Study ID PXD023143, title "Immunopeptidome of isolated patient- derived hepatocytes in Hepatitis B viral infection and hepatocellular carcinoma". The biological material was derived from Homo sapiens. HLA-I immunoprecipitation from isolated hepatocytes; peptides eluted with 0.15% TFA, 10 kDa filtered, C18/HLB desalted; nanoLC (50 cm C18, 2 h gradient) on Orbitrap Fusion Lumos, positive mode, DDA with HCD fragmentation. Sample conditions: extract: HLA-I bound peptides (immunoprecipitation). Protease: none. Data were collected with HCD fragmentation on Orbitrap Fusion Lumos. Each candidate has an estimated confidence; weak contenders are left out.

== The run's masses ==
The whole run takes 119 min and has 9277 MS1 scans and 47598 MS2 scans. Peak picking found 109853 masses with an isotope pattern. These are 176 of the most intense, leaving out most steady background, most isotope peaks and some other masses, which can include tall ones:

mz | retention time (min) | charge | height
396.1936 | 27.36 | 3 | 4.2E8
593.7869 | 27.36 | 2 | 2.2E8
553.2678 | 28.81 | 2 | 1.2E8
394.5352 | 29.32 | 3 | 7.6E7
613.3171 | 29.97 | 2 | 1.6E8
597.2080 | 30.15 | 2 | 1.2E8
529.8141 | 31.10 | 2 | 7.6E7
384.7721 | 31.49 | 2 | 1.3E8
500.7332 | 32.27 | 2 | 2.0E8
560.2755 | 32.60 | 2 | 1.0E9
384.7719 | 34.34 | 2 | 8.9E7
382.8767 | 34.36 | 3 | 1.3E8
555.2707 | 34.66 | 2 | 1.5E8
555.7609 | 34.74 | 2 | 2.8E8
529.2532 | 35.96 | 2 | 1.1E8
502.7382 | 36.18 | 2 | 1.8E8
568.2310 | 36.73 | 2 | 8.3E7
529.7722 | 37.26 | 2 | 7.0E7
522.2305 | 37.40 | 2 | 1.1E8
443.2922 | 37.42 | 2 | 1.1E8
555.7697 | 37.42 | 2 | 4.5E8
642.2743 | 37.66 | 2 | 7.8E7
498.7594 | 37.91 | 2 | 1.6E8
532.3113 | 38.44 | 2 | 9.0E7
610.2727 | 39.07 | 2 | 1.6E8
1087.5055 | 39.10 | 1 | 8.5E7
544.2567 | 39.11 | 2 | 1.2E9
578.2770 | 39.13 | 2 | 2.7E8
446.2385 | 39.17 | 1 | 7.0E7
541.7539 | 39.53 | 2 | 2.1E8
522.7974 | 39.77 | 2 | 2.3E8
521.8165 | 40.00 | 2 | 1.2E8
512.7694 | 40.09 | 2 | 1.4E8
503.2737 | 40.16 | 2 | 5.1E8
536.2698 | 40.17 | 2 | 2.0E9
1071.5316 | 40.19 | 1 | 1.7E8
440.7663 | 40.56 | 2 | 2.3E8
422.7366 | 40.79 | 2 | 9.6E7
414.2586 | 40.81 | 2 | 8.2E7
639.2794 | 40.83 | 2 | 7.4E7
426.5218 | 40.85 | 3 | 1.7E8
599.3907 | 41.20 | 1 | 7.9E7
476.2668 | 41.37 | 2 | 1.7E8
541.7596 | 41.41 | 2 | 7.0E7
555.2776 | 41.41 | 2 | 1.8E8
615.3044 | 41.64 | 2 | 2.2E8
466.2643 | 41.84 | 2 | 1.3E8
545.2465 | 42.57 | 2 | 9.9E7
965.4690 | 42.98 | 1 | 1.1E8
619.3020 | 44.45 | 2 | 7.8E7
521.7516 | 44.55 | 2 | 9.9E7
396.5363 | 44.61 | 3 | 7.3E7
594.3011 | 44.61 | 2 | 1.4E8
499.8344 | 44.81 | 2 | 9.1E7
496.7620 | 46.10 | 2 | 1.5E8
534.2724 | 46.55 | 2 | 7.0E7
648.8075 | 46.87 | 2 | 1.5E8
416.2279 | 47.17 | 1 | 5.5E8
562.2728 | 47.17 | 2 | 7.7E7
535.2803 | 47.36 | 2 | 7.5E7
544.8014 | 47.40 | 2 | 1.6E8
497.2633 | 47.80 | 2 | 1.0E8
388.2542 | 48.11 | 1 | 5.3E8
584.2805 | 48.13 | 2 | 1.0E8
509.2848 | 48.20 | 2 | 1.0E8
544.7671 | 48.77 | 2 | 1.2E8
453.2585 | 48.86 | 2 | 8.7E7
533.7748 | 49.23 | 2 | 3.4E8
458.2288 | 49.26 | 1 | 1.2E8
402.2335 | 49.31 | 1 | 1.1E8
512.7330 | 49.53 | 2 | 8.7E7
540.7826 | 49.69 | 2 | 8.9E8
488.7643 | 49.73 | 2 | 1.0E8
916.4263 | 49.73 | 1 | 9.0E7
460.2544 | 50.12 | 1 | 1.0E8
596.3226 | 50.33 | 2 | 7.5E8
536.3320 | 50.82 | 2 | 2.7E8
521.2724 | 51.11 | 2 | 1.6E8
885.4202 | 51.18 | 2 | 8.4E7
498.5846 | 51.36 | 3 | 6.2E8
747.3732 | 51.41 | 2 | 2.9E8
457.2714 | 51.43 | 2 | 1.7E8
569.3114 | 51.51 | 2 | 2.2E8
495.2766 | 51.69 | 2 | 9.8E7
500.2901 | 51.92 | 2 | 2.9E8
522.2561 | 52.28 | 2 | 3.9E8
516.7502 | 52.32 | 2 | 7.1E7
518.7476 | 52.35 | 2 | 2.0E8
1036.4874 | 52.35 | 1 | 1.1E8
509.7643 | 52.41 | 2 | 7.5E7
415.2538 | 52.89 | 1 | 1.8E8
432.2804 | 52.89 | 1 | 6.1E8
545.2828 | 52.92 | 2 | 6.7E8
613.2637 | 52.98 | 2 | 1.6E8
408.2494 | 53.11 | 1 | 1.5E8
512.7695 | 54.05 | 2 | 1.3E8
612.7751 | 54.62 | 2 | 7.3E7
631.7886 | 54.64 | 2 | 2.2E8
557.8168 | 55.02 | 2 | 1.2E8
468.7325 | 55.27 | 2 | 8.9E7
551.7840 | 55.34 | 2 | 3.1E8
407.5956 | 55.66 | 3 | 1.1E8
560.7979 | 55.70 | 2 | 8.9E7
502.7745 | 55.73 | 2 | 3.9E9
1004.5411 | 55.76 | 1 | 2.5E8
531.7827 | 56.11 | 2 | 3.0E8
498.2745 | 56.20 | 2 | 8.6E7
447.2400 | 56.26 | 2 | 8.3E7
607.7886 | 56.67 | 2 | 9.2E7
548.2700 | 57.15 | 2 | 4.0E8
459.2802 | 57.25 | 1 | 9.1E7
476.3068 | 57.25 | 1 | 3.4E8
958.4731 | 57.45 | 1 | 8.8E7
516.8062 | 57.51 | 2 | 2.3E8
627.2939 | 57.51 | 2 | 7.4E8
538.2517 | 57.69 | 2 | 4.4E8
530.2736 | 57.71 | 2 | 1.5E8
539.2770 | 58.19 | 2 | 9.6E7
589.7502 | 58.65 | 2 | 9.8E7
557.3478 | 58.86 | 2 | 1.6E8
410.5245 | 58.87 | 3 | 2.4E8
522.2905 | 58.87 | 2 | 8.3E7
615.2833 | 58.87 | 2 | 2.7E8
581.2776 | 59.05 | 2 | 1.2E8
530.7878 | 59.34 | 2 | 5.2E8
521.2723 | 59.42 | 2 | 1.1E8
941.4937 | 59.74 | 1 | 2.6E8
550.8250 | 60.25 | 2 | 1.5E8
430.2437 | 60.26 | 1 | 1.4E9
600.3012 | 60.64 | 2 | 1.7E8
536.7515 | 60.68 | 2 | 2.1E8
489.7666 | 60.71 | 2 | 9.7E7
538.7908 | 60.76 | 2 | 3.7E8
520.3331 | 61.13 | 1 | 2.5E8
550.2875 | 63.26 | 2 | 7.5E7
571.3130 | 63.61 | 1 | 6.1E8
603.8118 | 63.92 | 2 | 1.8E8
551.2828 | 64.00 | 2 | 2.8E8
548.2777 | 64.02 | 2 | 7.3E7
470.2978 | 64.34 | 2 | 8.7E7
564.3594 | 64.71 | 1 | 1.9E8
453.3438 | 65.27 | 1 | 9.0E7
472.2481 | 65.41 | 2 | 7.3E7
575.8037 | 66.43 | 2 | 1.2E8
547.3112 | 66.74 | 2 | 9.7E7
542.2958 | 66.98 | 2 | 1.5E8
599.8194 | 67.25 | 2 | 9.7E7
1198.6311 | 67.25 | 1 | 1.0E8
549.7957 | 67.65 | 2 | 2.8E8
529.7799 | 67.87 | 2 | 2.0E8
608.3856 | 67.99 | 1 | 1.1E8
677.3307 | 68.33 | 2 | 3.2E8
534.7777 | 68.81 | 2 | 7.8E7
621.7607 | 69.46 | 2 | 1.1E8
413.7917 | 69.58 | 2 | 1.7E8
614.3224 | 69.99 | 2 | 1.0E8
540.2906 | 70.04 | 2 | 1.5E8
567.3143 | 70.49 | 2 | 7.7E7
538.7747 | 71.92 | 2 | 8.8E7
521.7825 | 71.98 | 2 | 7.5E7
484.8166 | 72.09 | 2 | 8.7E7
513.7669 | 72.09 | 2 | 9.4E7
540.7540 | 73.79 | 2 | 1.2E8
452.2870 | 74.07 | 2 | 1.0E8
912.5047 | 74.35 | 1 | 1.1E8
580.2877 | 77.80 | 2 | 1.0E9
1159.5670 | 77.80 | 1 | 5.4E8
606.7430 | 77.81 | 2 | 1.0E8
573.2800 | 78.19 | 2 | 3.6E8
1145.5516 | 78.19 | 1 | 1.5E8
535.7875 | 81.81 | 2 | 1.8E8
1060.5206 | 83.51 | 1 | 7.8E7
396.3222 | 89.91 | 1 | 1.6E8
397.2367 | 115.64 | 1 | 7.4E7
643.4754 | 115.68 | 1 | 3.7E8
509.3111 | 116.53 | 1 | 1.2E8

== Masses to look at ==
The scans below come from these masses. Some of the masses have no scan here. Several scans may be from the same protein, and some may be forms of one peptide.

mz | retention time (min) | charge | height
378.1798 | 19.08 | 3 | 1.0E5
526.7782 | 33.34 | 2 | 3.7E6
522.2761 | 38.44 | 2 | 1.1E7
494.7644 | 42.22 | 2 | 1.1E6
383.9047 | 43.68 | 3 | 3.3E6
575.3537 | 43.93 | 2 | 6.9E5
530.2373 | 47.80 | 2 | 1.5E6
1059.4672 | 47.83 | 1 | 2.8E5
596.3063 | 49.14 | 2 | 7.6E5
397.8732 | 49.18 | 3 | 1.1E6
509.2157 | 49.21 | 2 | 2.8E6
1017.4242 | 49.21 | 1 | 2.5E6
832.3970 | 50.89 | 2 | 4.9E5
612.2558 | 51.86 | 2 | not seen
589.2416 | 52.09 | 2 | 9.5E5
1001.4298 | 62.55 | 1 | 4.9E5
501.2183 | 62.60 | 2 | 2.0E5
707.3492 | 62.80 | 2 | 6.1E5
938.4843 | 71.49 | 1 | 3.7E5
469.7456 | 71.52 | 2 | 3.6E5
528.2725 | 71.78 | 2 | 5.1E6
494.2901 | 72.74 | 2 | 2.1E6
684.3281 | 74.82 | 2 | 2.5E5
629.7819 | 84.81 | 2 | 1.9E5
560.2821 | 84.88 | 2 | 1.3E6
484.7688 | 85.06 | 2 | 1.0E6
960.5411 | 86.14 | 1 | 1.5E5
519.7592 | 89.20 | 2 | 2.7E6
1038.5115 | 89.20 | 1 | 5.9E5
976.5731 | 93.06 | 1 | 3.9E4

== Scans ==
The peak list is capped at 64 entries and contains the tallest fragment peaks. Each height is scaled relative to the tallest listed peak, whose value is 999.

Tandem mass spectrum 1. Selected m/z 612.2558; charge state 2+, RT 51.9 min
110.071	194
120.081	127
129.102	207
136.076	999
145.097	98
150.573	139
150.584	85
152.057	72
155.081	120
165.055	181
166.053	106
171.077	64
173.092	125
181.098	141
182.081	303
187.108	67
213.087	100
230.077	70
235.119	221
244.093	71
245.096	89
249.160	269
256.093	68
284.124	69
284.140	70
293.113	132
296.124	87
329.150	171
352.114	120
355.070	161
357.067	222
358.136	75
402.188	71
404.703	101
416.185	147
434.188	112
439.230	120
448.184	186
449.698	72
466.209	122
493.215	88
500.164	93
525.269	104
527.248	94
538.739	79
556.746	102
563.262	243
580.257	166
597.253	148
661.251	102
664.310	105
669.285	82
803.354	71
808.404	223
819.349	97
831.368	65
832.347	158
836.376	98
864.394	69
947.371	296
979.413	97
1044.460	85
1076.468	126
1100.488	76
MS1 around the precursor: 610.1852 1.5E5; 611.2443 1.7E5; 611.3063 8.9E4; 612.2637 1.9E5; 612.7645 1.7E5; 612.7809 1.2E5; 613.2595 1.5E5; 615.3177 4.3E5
Peak assignments: 329.150 = y2 +YF; 466.209 = y3 +H; 563.262 = y4 +P; 664.310 = y5 +T; 864.394 = y7 +EA; 979.413 = y8 +D; 1076.468 = y9 +P; 538.739 = y9(2+); 245.096 = b2 +M(+15.99)P; 661.251 = b6; 448.184 = b8(2+) +PH; 181.098 = b2-CH4SO; 296.124 = b3-CH4SO; 597.253 = b6-CH4SO; 831.368 = b8-CH4SO; 580.257 = p-CH4SO(2+); 110.071 = Imm-H; 120.081 = Imm-F; 136.076 = Imm-Y
Best match: M(+15.99)PDEATPHYF
Estimated confidence: almost certain
From: Alpha-mannosidase 2 (MAN2A1, Q16706)
Likely co-fragmented peptide: YLDYDDTRY, 2+, precursor 612.26. Ions: 182.081 = y1; 439.230 = y3; 669.285 = y5; 832.347 = y6; 947.371 = y7

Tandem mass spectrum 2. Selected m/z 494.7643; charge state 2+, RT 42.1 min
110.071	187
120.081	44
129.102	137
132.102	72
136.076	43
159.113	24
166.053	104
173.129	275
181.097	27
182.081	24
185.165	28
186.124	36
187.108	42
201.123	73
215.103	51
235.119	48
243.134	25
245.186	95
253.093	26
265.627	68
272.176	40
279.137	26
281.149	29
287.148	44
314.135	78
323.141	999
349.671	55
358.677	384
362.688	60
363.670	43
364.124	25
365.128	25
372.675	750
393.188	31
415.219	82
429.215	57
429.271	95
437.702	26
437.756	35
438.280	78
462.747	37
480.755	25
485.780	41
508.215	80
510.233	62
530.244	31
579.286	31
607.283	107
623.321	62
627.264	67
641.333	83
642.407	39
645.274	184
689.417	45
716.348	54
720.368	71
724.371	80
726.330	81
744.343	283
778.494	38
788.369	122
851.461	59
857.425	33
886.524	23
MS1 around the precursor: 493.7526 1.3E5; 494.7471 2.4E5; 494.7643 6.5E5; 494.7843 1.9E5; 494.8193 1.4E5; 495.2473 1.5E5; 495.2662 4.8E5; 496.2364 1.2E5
Peak assignments: 132.102 = y1 +L; 245.186 = y2 +I; 851.461 = y8; 235.119 = b2 +HP; 393.188 = b4 +SA; 530.244 = b5 +H; 265.627 = b5(2+); 645.274 = b6 +D; 323.141 = b6(2+); 744.343 = b7 +V; 372.675 = b7(2+); 857.425 = b8 +I; 429.215 = b8(2+); 627.264 = b6-H2O; 314.135 = b6-H2O(2+); 726.330 = b7-H2O; 363.670 = b7-H2O(2+); 716.348 = a7; 187.108 = internal DV-CO; 215.103 = internal DV; 253.093 = internal HD; 508.215 = internal PSAHD; 607.283 = internal PSAHDV; 110.071 = Imm-H
Best match: HPSAHDVIL
Estimated confidence: almost certain
From: Laminin subunit gamma-2 (LAMC2, Q13753)

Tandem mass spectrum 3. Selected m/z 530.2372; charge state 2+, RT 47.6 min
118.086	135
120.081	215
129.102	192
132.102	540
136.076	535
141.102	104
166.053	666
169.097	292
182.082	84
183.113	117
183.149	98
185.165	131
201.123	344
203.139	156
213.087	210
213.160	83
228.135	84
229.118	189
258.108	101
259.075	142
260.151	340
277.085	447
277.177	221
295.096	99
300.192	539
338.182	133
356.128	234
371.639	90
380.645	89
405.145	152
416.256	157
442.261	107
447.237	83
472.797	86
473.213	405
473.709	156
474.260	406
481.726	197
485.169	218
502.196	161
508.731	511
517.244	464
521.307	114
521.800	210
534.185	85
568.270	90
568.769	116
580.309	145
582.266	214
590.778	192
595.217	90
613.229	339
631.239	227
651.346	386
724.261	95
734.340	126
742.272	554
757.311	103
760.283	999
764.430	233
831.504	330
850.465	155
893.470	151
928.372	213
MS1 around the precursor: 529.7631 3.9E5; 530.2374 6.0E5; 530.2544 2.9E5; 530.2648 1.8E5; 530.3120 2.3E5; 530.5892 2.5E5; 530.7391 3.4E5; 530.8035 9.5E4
Peak assignments: 132.102 = y1 +L; 203.139 = y2 +A; 300.192 = y3 +P; 631.239 = b5; 760.283 = b6 +E; 928.372 = b8 +PA; 356.128 = b3-H2O; 485.169 = b4-H2O; 613.229 = b5-H2O; 742.272 = b6-H2O; 405.145 = internal M(+15.99)EQ; 502.196 = internal PM(+15.99)EQ; 534.185 = internal M(+15.99)EQE
Best match: EPM(+15.99)EQEPAL
Estimated confidence: highly likely
From: Histone deacetylase 5 (HDAC5, Q9UQL6)

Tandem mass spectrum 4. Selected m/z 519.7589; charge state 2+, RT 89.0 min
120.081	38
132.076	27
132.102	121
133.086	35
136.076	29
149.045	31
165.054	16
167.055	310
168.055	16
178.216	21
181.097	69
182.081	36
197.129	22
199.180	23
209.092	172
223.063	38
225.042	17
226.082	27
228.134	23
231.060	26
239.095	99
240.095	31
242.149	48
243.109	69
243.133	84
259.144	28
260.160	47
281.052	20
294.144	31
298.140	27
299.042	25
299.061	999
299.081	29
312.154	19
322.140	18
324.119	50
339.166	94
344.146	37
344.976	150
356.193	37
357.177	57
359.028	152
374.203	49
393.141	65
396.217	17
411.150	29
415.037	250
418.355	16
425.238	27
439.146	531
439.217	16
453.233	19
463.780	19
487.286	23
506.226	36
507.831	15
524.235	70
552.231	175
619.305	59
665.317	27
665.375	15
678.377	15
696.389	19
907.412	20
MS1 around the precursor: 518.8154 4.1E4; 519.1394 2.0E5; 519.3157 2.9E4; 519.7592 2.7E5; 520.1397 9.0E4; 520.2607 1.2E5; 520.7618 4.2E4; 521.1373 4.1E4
Peak assignments: 132.102 = y1 +L; 260.160 = y2 +Q; 374.203 = y3 +N; 487.286 = y4 +I; 209.092 = b2 +(-17.03)-QP; 324.119 = b3 +D; 439.146 = b4 +D; 552.231 = b5 +L; 665.317 = b6 +I; 907.412 = b8 +NQ; 242.149 = y2-H2O; 243.133 = y2-NH3; 356.193 = y3-H2O; 357.177 = y3-NH3; 181.097 = a2; 411.150 = a4; 524.235 = a5; 344.146 = internal DDL
Best match: (-17.03)-QPDDLINQL
Estimated confidence: almost certain
From: FAS-associated factor 2 (FAF2, Q96CS3)

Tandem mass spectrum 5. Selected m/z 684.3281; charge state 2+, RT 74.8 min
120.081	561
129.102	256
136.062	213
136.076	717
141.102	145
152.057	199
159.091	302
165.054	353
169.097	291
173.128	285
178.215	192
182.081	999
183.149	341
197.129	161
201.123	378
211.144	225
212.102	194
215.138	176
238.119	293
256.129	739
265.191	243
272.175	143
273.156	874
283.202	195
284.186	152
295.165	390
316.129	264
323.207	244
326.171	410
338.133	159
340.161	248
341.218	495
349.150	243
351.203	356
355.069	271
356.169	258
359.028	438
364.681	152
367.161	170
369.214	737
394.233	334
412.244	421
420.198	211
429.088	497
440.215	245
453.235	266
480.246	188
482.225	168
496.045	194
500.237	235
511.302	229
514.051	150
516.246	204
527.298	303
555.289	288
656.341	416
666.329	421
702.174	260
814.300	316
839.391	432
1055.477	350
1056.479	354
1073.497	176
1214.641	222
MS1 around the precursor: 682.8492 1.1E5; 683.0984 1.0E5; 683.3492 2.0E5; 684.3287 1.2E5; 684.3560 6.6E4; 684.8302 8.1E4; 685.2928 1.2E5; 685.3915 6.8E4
Peak assignments: 182.081 = y1 +Y; 295.165 = y2 +L; 211.144 = b2 +PL; 326.171 = b3 +D; 500.237 = b5 +SS; 839.391 = b8 +PNQ; 1073.497 = b10 +FS; 482.225 = b5-H2O; 1055.477 = b10-H2O; 183.149 = a2; 340.161 = internal PNQ; 120.081 = Imm-F; 136.076 = Imm-Y; 1056.479 = b10-H2O 13C
Best match: PLDSSPNQFSLY
Estimated confidence: almost certain
From: Histone deacetylase 5 (HDAC5, Q9UQL6)

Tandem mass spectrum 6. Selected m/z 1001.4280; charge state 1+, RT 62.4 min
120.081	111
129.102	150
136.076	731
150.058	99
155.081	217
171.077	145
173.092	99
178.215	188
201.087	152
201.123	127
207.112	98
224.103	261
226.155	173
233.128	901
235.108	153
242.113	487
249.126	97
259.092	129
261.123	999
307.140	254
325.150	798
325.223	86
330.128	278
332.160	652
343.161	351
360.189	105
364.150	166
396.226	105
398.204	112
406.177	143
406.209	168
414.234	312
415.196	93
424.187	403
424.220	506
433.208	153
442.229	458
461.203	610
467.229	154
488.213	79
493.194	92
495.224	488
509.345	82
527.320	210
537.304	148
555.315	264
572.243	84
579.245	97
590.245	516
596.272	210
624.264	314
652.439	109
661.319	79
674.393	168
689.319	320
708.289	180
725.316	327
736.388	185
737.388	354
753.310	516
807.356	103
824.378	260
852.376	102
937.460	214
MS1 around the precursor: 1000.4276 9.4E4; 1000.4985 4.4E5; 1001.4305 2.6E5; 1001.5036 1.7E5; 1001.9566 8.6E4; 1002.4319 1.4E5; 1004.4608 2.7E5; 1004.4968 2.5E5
Peak assignments: 150.058 = y1 +M; 249.126 = y2 +V; 261.123 = b2 +YP; 424.187 = b3 +Y; 495.224 = b4 +A; 624.264 = b5 +E; 753.310 = b6 +E; 852.376 = b7 +V; 233.128 = a2; 467.229 = a4; 596.272 = a5; 725.316 = a6; 824.378 = a7; 330.128 = internal AEE; 332.160 = internal PYA; 364.150 = internal YAE; 461.203 = internal PYAE; 493.194 = internal YAEE; 590.245 = internal PYAEE; 689.319 = internal PYAEEV; 136.076 = Imm-Y
Best match: YPYAEEVM
Estimated confidence: almost certain
From: Beta-glucuronidase (GUSB, P08236)

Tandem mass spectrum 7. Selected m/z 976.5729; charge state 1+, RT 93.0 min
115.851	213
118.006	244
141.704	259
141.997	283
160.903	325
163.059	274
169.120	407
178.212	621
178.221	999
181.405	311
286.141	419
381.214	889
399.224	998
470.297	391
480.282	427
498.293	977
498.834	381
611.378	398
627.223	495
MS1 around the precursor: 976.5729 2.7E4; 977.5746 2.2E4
Peak assignments: 286.141 = b3 +SPT; 399.224 = b4 +L; 498.293 = b5 +V; 611.378 = b6 +I; 381.214 = b4-H2O; 480.282 = b5-H2O; 470.297 = a5
Best match: SPTLVIAYL
Estimated confidence: almost certain
From: Dual specificity protein phosphatase 3 (DUSP3, P51452)

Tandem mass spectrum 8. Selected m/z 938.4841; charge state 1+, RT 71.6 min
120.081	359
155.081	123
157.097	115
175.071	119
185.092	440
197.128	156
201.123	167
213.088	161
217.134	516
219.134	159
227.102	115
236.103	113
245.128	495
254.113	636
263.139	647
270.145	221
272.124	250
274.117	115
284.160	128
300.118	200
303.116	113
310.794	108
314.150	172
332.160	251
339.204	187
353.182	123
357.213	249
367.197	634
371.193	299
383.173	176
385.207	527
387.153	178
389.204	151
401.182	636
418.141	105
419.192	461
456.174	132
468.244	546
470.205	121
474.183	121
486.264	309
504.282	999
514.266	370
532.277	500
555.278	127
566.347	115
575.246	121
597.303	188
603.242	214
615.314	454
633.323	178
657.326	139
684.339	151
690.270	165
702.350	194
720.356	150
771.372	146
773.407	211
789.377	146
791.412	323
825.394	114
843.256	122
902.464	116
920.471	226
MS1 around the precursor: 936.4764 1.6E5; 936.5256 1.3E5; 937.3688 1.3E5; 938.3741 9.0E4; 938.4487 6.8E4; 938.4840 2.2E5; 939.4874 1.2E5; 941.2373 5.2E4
Peak assignments: 219.134 = y2 +SL; 791.412 = y8; 245.128 = b2 +FP; 332.160 = b3 +S; 419.192 = b4 +S; 532.277 = b5 +L; 633.323 = b6 +T; 720.356 = b7 +S; 201.123 = y2-H2O; 389.204 = y4-H2O; 773.407 = y8-H2O; 401.182 = b4-H2O; 514.266 = b5-H2O; 615.314 = b6-H2O; 702.350 = b7-H2O; 789.377 = b8-H2O; 217.134 = a2; 504.282 = a5; 920.471 = p-H2O; 254.113 = internal PSS-H2O; 272.124 = internal PSS; 385.207 = internal PSSL; 120.081 = Imm-F
Best match: FPSSLTSSL
Estimated confidence: almost certain
From: Tectonic-1 (TCTN1, Q2MV58)

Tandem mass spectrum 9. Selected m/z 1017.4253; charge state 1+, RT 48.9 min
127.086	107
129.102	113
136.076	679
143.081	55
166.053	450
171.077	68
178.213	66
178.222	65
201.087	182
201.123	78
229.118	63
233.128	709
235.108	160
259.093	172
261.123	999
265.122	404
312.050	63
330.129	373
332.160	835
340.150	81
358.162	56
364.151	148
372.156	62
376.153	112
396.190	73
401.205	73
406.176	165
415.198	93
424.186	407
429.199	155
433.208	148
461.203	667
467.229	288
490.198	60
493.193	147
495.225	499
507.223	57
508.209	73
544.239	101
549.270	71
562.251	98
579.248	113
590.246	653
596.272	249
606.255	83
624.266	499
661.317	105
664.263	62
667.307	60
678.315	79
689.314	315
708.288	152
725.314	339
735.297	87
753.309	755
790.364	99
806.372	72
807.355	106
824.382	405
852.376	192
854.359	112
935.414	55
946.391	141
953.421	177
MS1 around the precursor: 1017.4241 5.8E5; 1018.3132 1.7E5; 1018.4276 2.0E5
Against scan 6, this peptide measures about 16.00 Da heavier. Shared peaks include that scan's b2, b3, b4, b5, b6 and b7. Moved by the same mass: scan 6's y1 to 166.053, y2 to 265.122.
Peak assignments: 166.053 = y1 +M(+15.99); 265.122 = y2 +V; 854.359 = y7; 261.123 = b2 +YP; 424.186 = b3 +Y; 495.225 = b4 +A; 624.266 = b5 +E; 753.309 = b6 +E; 852.376 = b7 +V; 201.123 = y2-CH4SO; 376.153 = y3-H2O; 790.364 = y7-CH4SO; 606.255 = b5-H2O; 735.297 = b6-H2O; 233.128 = a2; 396.190 = a3; 467.229 = a4; 596.272 = a5; 725.314 = a6; 824.382 = a7; 953.421 = p-CH4SO; 201.087 = internal AE; 229.118 = internal EV; 235.108 = internal YA; 259.093 = internal EE; 330.129 = internal AEE; 332.160 = internal PYA; 340.150 = internal EEV-H2O; 358.162 = internal EEV; 364.151 = internal YAE; 429.199 = internal AEEV; 461.203 = internal PYAE; 493.193 = internal YAEE; 590.246 = internal PYAEE; 689.314 = internal PYAEEV; 136.076 = Imm-Y
Best match: YPYAEEVM(+15.99)
Estimated confidence: almost certain
From: Beta-glucuronidase (GUSB, P08236)

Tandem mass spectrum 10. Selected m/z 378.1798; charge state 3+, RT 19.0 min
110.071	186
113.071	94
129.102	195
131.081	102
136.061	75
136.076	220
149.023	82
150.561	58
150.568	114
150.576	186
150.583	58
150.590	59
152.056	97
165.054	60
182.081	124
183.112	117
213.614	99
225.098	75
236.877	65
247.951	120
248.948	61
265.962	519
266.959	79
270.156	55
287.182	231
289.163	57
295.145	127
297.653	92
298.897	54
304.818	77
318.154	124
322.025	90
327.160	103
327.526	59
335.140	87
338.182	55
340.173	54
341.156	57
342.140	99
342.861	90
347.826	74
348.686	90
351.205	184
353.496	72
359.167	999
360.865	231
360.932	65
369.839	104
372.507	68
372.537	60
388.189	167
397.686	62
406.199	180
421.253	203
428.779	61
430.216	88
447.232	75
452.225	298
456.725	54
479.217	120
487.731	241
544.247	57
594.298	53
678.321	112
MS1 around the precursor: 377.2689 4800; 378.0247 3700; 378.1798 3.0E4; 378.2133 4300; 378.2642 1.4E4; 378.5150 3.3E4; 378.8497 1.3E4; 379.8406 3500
Peak assignments: 182.081 = y1 +Y; 338.182 = y2 +R; 452.225 = y3 +N; 295.145 = y4(2+) +H; 430.216 = y6(2+) +RN; 487.731 = y7(2+) +D; 544.247 = b5; 341.156 = b6(2+) +H; 479.217 = y7-NH3(2+); 131.081 = a2; 372.507 = p-NH3(3+); 110.071 = Imm-H; 136.076 = Imm-Y
Best match: GTDRNHNRY
Estimated confidence: almost certain
From: Tyrosine-protein kinase BAZ1B (BAZ1B, Q9UIG0)

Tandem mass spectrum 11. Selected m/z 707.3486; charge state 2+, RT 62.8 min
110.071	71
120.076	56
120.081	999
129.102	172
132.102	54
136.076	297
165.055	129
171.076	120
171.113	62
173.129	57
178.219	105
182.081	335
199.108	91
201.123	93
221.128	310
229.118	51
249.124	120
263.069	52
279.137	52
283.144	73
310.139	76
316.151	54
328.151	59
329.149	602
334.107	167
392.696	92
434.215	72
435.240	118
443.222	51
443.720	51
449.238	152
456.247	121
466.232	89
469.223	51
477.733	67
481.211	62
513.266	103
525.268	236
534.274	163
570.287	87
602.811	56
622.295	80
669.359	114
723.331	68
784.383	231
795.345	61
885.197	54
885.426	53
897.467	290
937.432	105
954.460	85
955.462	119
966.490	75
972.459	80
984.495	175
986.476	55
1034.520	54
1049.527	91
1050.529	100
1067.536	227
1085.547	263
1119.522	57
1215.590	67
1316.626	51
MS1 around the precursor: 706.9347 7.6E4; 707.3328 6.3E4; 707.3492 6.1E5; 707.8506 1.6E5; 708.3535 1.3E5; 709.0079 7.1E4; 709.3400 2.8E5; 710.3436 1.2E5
Peak assignments: 182.081 = y1 +Y; 329.149 = y2 +F; 1215.590 = y10; 1316.626 = y11 +T; 199.108 = b2 +PT; 328.151 = b3 +E; 456.247 = b4 +K; 570.287 = b5 +N; 669.359 = b6 +V; 784.383 = b7 +D; 392.696 = b7(2+); 897.467 = b8 +L; 449.238 = b8(2+); 984.495 = b9 +S; 1085.547 = b10 +T; 310.139 = b3-H2O; 966.490 = b9-H2O; 1067.536 = b10-H2O; 534.274 = b10-H2O(2+); 171.113 = a2; 173.129 = internal LS-CO; 201.123 = internal LS; 221.128 = internal TF-CO; 229.118 = internal DL; 249.124 = internal TF; 316.151 = internal DLS; 120.081 = Imm-F; 136.076 = Imm-Y
Best match: PTEKNVDLSTFY
Estimated confidence: almost certain
From: Mitochondrial import receptor subunit TOM70 (TOMM70, O94826)

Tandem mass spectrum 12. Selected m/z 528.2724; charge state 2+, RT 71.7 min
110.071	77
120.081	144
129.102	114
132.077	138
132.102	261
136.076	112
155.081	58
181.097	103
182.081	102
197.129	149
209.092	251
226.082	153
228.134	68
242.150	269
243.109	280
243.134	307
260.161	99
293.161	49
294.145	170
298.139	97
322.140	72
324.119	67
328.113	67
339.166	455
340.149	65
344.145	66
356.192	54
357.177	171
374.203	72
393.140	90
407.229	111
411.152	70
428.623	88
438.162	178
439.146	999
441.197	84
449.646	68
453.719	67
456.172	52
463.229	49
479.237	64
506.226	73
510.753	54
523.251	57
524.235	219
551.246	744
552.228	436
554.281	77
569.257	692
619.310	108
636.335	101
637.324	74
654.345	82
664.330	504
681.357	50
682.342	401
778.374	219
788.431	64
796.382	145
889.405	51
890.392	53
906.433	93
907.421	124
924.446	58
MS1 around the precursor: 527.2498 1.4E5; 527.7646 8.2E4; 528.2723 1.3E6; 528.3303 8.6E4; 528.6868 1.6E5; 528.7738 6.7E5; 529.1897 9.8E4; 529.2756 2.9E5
Relative to scan 4, this peptide measures about 17.03 Da heavier. The peaks in common include scan 4's y1, y2 and y3. Shifted by that mass: scan 4's b4 to 456.172, b5 to 569.257, b6 to 682.342, b8 to 924.446.
Peak assignments: 132.102 = y1 +L; 260.161 = y2 +Q; 374.203 = y3 +N; 456.172 = b4; 569.257 = b5 +L; 682.342 = b6 +I; 796.382 = b7 +N; 924.446 = b8 +Q; 242.150 = y2-H2O; 243.134 = y2-NH3; 356.192 = y3-H2O; 357.177 = y3-NH3; 209.092 = b2-NH3; 324.119 = b3-NH3; 438.162 = b4-H2O; 439.146 = b4-NH3; 551.246 = b5-H2O; 552.228 = b5-NH3; 664.330 = b6-H2O; 778.374 = b7-H2O; 906.433 = b8-H2O; 907.421 = b8-NH3; 654.345 = a6; 228.134 = internal IN; 243.109 = internal NQ; 328.113 = internal PDD; 344.145 = internal DDL; 441.197 = internal PDDL; 554.281 = internal PDDLI
Best match: QPDDLINQL
Estimated confidence: almost certain
From: FAS-associated factor 2 (FAF2, Q96CS3)

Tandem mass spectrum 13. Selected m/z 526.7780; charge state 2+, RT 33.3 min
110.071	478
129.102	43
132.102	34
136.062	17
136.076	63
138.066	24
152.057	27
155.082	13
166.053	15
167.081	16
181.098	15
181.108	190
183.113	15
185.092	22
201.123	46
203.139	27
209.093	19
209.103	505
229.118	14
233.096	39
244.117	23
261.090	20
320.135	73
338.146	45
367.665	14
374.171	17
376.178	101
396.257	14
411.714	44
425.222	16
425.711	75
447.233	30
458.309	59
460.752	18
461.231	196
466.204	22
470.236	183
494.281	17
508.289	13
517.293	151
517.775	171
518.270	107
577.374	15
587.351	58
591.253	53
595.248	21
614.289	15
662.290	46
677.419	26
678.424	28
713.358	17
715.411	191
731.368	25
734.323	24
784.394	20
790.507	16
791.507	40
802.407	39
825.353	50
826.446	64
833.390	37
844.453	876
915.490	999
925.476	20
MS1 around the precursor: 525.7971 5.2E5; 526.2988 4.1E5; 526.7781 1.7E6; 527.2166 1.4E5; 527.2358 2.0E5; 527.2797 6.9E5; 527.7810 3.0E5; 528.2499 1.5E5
Peak assignments: 132.102 = y1 +L; 203.139 = y2 +A; 458.309 = y4 +RV; 587.351 = y5 +E; 715.411 = y6 +Q; 844.453 = y7 +E; 915.490 = y8 +A; 209.103 = b2 +HA; 338.146 = b3 +E; 466.204 = b4 +Q; 595.248 = b5 +E; 376.178 = b6(2+) +R; 425.711 = b7(2+) +V; 461.231 = b8(2+) +A; 826.446 = y7-H2O; 320.135 = b3-H2O; 734.323 = b6-NH3; 367.665 = b6-NH3(2+); 833.390 = b7-NH3; 181.108 = a2; 517.775 = p-H2O(2+); 518.270 = p-NH3(2+); 110.071 = Imm-H
Best match: HAEQERVAL
Estimated confidence: almost certain
From: Centrosomal protein kizuna (KIZ, Q2M2Z5)

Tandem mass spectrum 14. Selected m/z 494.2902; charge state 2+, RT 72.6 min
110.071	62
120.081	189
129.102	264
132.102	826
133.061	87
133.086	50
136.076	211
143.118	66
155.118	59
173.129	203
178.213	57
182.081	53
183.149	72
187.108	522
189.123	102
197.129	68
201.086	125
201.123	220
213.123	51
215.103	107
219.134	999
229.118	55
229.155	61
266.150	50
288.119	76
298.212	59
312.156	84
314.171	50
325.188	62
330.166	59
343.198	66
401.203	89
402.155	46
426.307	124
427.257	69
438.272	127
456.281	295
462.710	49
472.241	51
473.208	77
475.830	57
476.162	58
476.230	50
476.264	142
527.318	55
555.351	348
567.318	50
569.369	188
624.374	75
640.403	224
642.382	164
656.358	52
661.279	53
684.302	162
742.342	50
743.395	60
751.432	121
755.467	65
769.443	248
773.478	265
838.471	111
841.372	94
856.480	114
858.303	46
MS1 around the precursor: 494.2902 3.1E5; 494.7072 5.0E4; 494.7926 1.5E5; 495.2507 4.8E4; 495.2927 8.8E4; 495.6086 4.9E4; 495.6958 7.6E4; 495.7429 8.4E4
Peak assignments: 132.102 = y1 +L; 219.134 = y2 +S; 773.478 = y7; 215.103 = b2 +DV; 343.198 = b3 +K; 456.281 = b4 +L; 569.369 = b5 +L; 640.403 = b6 +A; 769.443 = b7 +E; 856.480 = b8 +S; 201.123 = y2-H2O; 330.166 = y3-H2O; 401.203 = y4-H2O; 755.467 = y7-H2O; 325.188 = b3-H2O; 438.272 = b4-H2O; 751.432 = b7-H2O; 838.471 = b8-H2O; 187.108 = a2; 201.086 = internal AE; 288.119 = internal AES; 298.212 = internal LLA; 314.171 = internal LAE; 426.307 = internal KLLA; 427.257 = internal LLAE
Best match: DVKLLAESL
Estimated confidence: almost certain
From: Intermembrane lipid transfer protein VPS13D (VPS13D, Q5THJ4)

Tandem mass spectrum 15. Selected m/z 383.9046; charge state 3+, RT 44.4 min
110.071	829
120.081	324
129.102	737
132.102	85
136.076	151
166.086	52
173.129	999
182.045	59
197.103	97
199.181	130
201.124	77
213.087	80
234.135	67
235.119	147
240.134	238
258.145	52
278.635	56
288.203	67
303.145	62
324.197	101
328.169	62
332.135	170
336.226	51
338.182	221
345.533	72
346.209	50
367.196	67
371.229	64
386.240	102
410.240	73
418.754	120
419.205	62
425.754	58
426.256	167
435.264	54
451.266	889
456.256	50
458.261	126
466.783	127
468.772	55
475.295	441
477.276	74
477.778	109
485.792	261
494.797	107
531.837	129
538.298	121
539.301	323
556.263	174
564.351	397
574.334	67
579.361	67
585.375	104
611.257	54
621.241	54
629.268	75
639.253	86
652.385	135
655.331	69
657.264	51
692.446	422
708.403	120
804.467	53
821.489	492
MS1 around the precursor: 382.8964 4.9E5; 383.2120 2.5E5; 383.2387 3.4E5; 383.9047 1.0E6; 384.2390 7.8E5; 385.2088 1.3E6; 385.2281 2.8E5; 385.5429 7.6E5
Peak assignments: 132.102 = y1 +L; 288.203 = y2 +R; 451.266 = y3 +Y; 564.351 = y4 +I; 692.446 = y5 +K; 821.489 = y6 +E; 475.295 = y7(2+) +K; 531.837 = y8(2+) +L; 201.124 = b2 +SL; 458.261 = b4 +KE; 804.467 = y6-NH3; 466.783 = y7-NH3(2+); 173.129 = a2; 240.134 = internal KE-H2O; 258.145 = internal KE; 371.229 = internal LKE; 386.240 = internal KEK; 136.076 = Imm-Y
Best match: SLKEKIYRL
Estimated confidence: almost certain
From: KN motif and ankyrin repeat domain-containing protein 1 (KANK1, Q14678)

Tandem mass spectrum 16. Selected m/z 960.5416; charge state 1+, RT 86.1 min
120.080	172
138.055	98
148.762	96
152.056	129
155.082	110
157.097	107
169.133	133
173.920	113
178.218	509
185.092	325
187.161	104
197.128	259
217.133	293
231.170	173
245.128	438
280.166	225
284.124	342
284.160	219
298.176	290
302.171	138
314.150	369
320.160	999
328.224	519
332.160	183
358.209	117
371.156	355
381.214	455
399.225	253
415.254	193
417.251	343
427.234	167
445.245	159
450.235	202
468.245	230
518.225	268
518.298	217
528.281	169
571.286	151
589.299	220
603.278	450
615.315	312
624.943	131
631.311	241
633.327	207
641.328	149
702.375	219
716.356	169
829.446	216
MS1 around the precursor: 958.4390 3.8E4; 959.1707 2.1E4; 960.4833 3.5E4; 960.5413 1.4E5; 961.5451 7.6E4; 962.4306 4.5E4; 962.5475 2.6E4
Peak assignments: 231.170 = y2 +VL; 328.224 = y3 +P; 415.254 = y4 +S; 245.128 = b2 +FP; 332.160 = b3 +S; 445.245 = b4 +L; 633.327 = b6 +TS; 829.446 = b8 +PV; 427.234 = b4-H2O; 528.281 = b5-H2O; 615.315 = b6-H2O; 217.133 = a2; 417.251 = a4; 280.166 = internal PSL-H2O; 284.160 = internal SPV; 298.176 = internal PSL; 302.171 = internal SLT; 399.225 = internal PSLT; 120.080 = Imm-F
Best match: FPSLTSPVL
Estimated confidence: almost certain
From: NHS-like protein 2 (NHSL2, Q5HYW2)

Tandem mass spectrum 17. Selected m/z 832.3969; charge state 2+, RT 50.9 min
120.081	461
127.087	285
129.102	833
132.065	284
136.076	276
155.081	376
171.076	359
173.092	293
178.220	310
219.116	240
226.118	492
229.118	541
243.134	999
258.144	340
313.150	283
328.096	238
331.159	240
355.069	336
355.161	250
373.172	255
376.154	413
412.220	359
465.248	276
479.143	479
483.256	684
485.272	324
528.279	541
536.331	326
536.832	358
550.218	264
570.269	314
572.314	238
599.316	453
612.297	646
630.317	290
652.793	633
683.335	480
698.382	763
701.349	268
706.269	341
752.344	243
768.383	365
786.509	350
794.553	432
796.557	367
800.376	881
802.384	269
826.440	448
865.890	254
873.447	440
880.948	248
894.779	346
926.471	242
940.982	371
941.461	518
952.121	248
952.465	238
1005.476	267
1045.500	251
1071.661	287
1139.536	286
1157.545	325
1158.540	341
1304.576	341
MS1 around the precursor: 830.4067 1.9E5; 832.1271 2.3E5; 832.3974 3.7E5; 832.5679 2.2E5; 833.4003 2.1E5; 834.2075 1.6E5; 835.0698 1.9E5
Peak assignments: 528.279 = b5; 599.316 = b6 +A; 698.382 = b7 +V; 826.440 = b8 +Q; 941.461 = b9 +D; 1157.545 = b11 +SE; 1304.576 = b12 +M(+15.99); 652.793 = b12(2+); 243.134 = y2-H2O; 1139.536 = b11-H2O; 570.269 = b11-H2O(2+); 376.154 = internal EM(+15.99)V; 479.143 = internal DSEM(+15.99); 1158.540 = b11 13C
Best match: VNKADAVQDSEM(+15.99)VEL
Estimated confidence: almost certain
From: Elongation factor Tu, mitochondrial (TUFM, P49411)

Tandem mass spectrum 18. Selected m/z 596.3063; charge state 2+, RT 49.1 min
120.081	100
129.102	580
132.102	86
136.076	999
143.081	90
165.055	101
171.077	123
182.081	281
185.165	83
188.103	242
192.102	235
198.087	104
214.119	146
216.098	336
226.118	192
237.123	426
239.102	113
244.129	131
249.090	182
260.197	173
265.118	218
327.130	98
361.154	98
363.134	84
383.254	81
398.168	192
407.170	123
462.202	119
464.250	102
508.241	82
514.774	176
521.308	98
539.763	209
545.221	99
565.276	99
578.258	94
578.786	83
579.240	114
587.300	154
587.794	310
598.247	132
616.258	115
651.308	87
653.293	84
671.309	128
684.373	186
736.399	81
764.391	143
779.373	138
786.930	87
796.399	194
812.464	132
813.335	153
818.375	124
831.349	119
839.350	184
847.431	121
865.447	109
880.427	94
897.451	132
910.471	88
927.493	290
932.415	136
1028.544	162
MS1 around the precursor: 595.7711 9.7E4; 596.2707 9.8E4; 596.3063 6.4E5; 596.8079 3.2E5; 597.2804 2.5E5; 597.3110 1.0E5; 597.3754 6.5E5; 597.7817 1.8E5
Peak assignments: 132.102 = y1 +L; 260.197 = y2 +K; 521.308 = y4 +FN; 684.373 = y5 +Y; 812.464 = y6 +K; 927.493 = y7 +D; 464.250 = y7(2+); 1028.544 = y8 +T; 514.774 = y8(2+); 265.118 = b2 +YT; 508.241 = b4 +DK; 671.309 = b5 +Y; 818.375 = b6 +F; 932.415 = b7 +N; 910.471 = y7-NH3; 653.293 = b5-H2O; 237.123 = a2; 587.300 = p-H2O(2+); 587.794 = p-NH3(2+); 244.129 = internal DK; 120.081 = Imm-F; 136.076 = Imm-Y
Best match: YTDKYFNKL
Estimated confidence: almost certain
From: Intermembrane lipid transfer protein VPS13D (VPS13D, Q5THJ4)

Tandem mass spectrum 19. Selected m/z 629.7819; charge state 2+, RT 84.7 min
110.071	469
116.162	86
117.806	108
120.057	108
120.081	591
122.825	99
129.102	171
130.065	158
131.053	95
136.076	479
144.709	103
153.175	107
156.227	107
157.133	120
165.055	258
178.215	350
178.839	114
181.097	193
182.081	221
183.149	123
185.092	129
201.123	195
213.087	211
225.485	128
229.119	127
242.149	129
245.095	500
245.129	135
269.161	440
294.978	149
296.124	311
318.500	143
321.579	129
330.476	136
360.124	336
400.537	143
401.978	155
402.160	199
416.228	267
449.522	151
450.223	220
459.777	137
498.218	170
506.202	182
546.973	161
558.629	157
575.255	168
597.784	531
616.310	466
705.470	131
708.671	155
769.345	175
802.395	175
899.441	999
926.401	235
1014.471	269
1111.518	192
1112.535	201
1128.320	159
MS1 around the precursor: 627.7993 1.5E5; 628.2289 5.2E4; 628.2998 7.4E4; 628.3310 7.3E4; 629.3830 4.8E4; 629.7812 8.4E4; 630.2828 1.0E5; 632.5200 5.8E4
Peak assignments: 269.161 = y2 +HL; 416.228 = y3 +F; 616.310 = y5 +AE; 802.395 = y6 +W; 899.441 = y7 +P; 450.223 = y7(2+); 1014.471 = y8 +D; 1111.518 = y9 +P; 245.095 = b2 +M(+15.99)P; 360.124 = b3 +D; 181.097 = b2-CH4SO; 296.124 = b3-CH4SO; 926.401 = b8-CH4SO; 597.784 = p-CH4SO(2+); 110.071 = Imm-H; 120.081 = Imm-F
Best match: M(+15.99)PDPWAEFHL
Estimated confidence: almost certain
From: Eukaryotic elongation factor 2 kinase (EEF2K, O00418)

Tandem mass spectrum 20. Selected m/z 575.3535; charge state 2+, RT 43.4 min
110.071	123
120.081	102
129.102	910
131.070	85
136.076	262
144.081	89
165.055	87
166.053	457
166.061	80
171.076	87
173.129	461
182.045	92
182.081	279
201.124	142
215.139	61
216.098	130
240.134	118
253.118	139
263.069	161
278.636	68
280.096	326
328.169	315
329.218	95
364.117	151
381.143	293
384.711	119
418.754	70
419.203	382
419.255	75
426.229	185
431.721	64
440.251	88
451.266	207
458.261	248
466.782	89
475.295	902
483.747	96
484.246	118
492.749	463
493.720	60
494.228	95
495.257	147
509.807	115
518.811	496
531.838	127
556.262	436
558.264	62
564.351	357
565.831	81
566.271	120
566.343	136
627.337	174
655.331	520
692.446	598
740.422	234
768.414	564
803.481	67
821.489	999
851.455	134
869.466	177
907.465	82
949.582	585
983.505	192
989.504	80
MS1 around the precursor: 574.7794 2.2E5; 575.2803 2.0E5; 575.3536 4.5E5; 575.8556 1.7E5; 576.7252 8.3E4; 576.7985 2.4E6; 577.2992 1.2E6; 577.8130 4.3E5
The same neutral mass as scan 15, in a different charge state. Shared peaks include scan 15's b2, b4, y3, y4, y5, y6, y7(2+) and y8(2+).
Peak assignments: 451.266 = y3 +YRL; 564.351 = y4 +I; 692.446 = y5 +K; 821.489 = y6 +E; 949.582 = y7 +K; 475.295 = y7(2+); 531.838 = y8(2+) +L; 201.124 = b2 +SL; 329.218 = b3 +K; 458.261 = b4 +E; 509.807 = b8(2+); 803.481 = y6-H2O; 466.782 = y7-NH3(2+); 440.251 = b4-H2O; 173.129 = a2; 566.343 = p-H2O(2+); 136.076 = Imm-Y
Best match: SLKEKIYRL
Estimated confidence: almost certain
From: KN motif and ankyrin repeat domain-containing protein 1 (KANK1, Q14678)

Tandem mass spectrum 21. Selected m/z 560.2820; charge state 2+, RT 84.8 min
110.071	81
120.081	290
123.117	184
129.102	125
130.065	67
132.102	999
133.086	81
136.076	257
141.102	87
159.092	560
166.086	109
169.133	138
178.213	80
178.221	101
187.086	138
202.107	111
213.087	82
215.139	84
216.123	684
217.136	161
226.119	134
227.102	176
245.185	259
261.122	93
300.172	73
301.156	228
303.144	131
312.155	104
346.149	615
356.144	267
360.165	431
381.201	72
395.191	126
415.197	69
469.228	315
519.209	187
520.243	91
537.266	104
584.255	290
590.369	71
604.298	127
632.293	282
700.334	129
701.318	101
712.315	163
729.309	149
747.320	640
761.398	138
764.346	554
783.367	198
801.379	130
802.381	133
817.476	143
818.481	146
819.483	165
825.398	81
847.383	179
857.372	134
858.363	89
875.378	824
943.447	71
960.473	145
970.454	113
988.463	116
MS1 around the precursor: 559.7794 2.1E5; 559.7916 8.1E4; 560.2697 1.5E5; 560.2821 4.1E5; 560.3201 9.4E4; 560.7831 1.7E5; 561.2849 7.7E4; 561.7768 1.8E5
Peak assignments: no ion series assigned
Best match: unknown

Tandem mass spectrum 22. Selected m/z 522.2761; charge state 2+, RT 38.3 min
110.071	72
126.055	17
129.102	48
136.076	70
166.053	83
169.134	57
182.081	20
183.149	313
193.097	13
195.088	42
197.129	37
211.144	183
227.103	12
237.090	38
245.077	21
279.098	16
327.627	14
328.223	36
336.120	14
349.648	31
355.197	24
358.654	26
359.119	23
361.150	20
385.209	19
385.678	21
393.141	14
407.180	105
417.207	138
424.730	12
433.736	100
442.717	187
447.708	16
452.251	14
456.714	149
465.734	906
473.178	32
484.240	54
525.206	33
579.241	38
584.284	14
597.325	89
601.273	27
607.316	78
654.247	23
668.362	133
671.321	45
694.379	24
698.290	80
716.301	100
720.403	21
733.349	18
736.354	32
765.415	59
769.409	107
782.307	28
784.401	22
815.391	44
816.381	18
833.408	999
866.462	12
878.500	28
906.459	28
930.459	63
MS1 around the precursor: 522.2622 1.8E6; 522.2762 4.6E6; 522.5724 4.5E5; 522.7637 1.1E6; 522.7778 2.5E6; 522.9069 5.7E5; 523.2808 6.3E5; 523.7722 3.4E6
Peak assignments: 166.053 = y1 +M(+15.99); 237.090 = y2 +A; 607.316 = y5 +KEL; 736.354 = y6 +E; 833.408 = y7 +P; 417.207 = y7(2+); 930.459 = y8 +P; 465.734 = y8(2+); 211.144 = b2 +LP; 694.379 = b6; 878.500 = b8 +LA; 769.409 = y7-CH4SO; 815.391 = y7-H2O; 816.381 = y7-NH3; 385.209 = y7-CH4SO(2+); 866.462 = y8-CH4SO; 433.736 = y8-CH4SO(2+); 183.149 = a2; 227.103 = internal PE; 355.197 = internal PEK; 452.251 = internal PPEK; 484.240 = internal PEKE; 597.325 = internal PEKEL; 668.362 = internal PEKELA
Best match: LPPEKELAM(+15.99)
Estimated confidence: almost certain
From: Elongation factor Tu, mitochondrial (TUFM, P49411)
Likely co-fragmented peptide: HGYDKDPVL, 2+, precursor 522.26. Ions: 195.088 = b2; 328.223 = y3; 473.178 = b4; 601.273 = b5; 716.301 = b6; 906.459 = y8

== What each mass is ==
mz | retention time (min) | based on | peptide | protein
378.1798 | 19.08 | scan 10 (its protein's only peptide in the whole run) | GTDRNHNRY | BAZ1B (rests on one peptide)
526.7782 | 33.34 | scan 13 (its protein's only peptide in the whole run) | HAEQERVAL | KIZ (rests on one peptide)
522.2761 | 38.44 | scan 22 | LPPEKELAM(+15.99) | TUFM
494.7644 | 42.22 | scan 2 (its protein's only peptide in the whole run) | HPSAHDVIL | LAMC2 (rests on one peptide)
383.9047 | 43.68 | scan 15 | SLKEKIYRL | KANK1
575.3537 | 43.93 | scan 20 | SLKEKIYRL | KANK1
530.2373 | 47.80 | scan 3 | EPM(+15.99)EQEPAL | HDAC5
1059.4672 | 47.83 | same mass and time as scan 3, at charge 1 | EPM(+15.99)EQEPAL | HDAC5
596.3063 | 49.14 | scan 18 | YTDKYFNKL | VPS13D
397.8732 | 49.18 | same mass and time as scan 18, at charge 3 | YTDKYFNKL | VPS13D
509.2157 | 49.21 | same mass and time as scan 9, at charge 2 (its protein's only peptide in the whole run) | YPYAEEVM(+15.99) | GUSB (rests on one peptide)
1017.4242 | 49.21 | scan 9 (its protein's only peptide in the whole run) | YPYAEEVM(+15.99) | GUSB (rests on one peptide)
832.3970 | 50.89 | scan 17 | VNKADAVQDSEM(+15.99)VEL | TUFM
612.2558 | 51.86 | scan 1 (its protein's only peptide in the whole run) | M(+15.99)PDEATPHYF | MAN2A1 (rests on one peptide)
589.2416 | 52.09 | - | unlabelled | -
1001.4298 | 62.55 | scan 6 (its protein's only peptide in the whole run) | YPYAEEVM | GUSB (rests on one peptide)
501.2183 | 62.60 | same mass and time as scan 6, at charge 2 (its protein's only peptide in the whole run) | YPYAEEVM | GUSB (rests on one peptide)
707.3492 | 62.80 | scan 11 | PTEKNVDLSTFY | TOMM70
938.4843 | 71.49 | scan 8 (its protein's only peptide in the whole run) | FPSSLTSSL | TCTN1 (rests on one peptide)
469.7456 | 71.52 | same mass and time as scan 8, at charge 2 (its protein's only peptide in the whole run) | FPSSLTSSL | TCTN1 (rests on one peptide)
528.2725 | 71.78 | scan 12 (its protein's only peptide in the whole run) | QPDDLINQL | FAF2 (rests on one peptide)
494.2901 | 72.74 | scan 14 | DVKLLAESL | VPS13D
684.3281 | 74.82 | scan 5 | PLDSSPNQFSLY | HDAC5
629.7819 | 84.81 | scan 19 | M(+15.99)PDPWAEFHL | EEF2K
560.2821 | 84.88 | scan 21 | unlabelled | -
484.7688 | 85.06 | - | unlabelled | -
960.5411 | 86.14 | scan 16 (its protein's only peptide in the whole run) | FPSLTSPVL | NHSL2 (rests on one peptide)
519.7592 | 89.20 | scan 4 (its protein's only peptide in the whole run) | (-17.03)-QPDDLINQL | FAF2 (rests on one peptide)
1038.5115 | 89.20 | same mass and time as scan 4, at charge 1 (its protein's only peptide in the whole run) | (-17.03)-QPDDLINQL | FAF2 (rests on one peptide)
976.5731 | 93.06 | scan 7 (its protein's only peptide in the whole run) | SPTLVIAYL | DUSP3 (rests on one peptide)

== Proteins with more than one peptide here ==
- Scans 3 and 5: 2 peptides of Histone deacetylase 5 (HDAC5, Q9UQL6). These scans cover residues 353-364 and 1114-1122 of its 1122 residues.
- Scans 14 and 18: 2 peptides of Intermembrane lipid transfer protein VPS13D (VPS13D, Q5THJ4). These scans cover residues 352-360 and 532-540 of its 4388 residues.
- Scans 17 and 22: 2 peptides of Elongation factor Tu, mitochondrial (TUFM, P49411). These scans cover residues 183-197 and 394-402 of its 455 residues.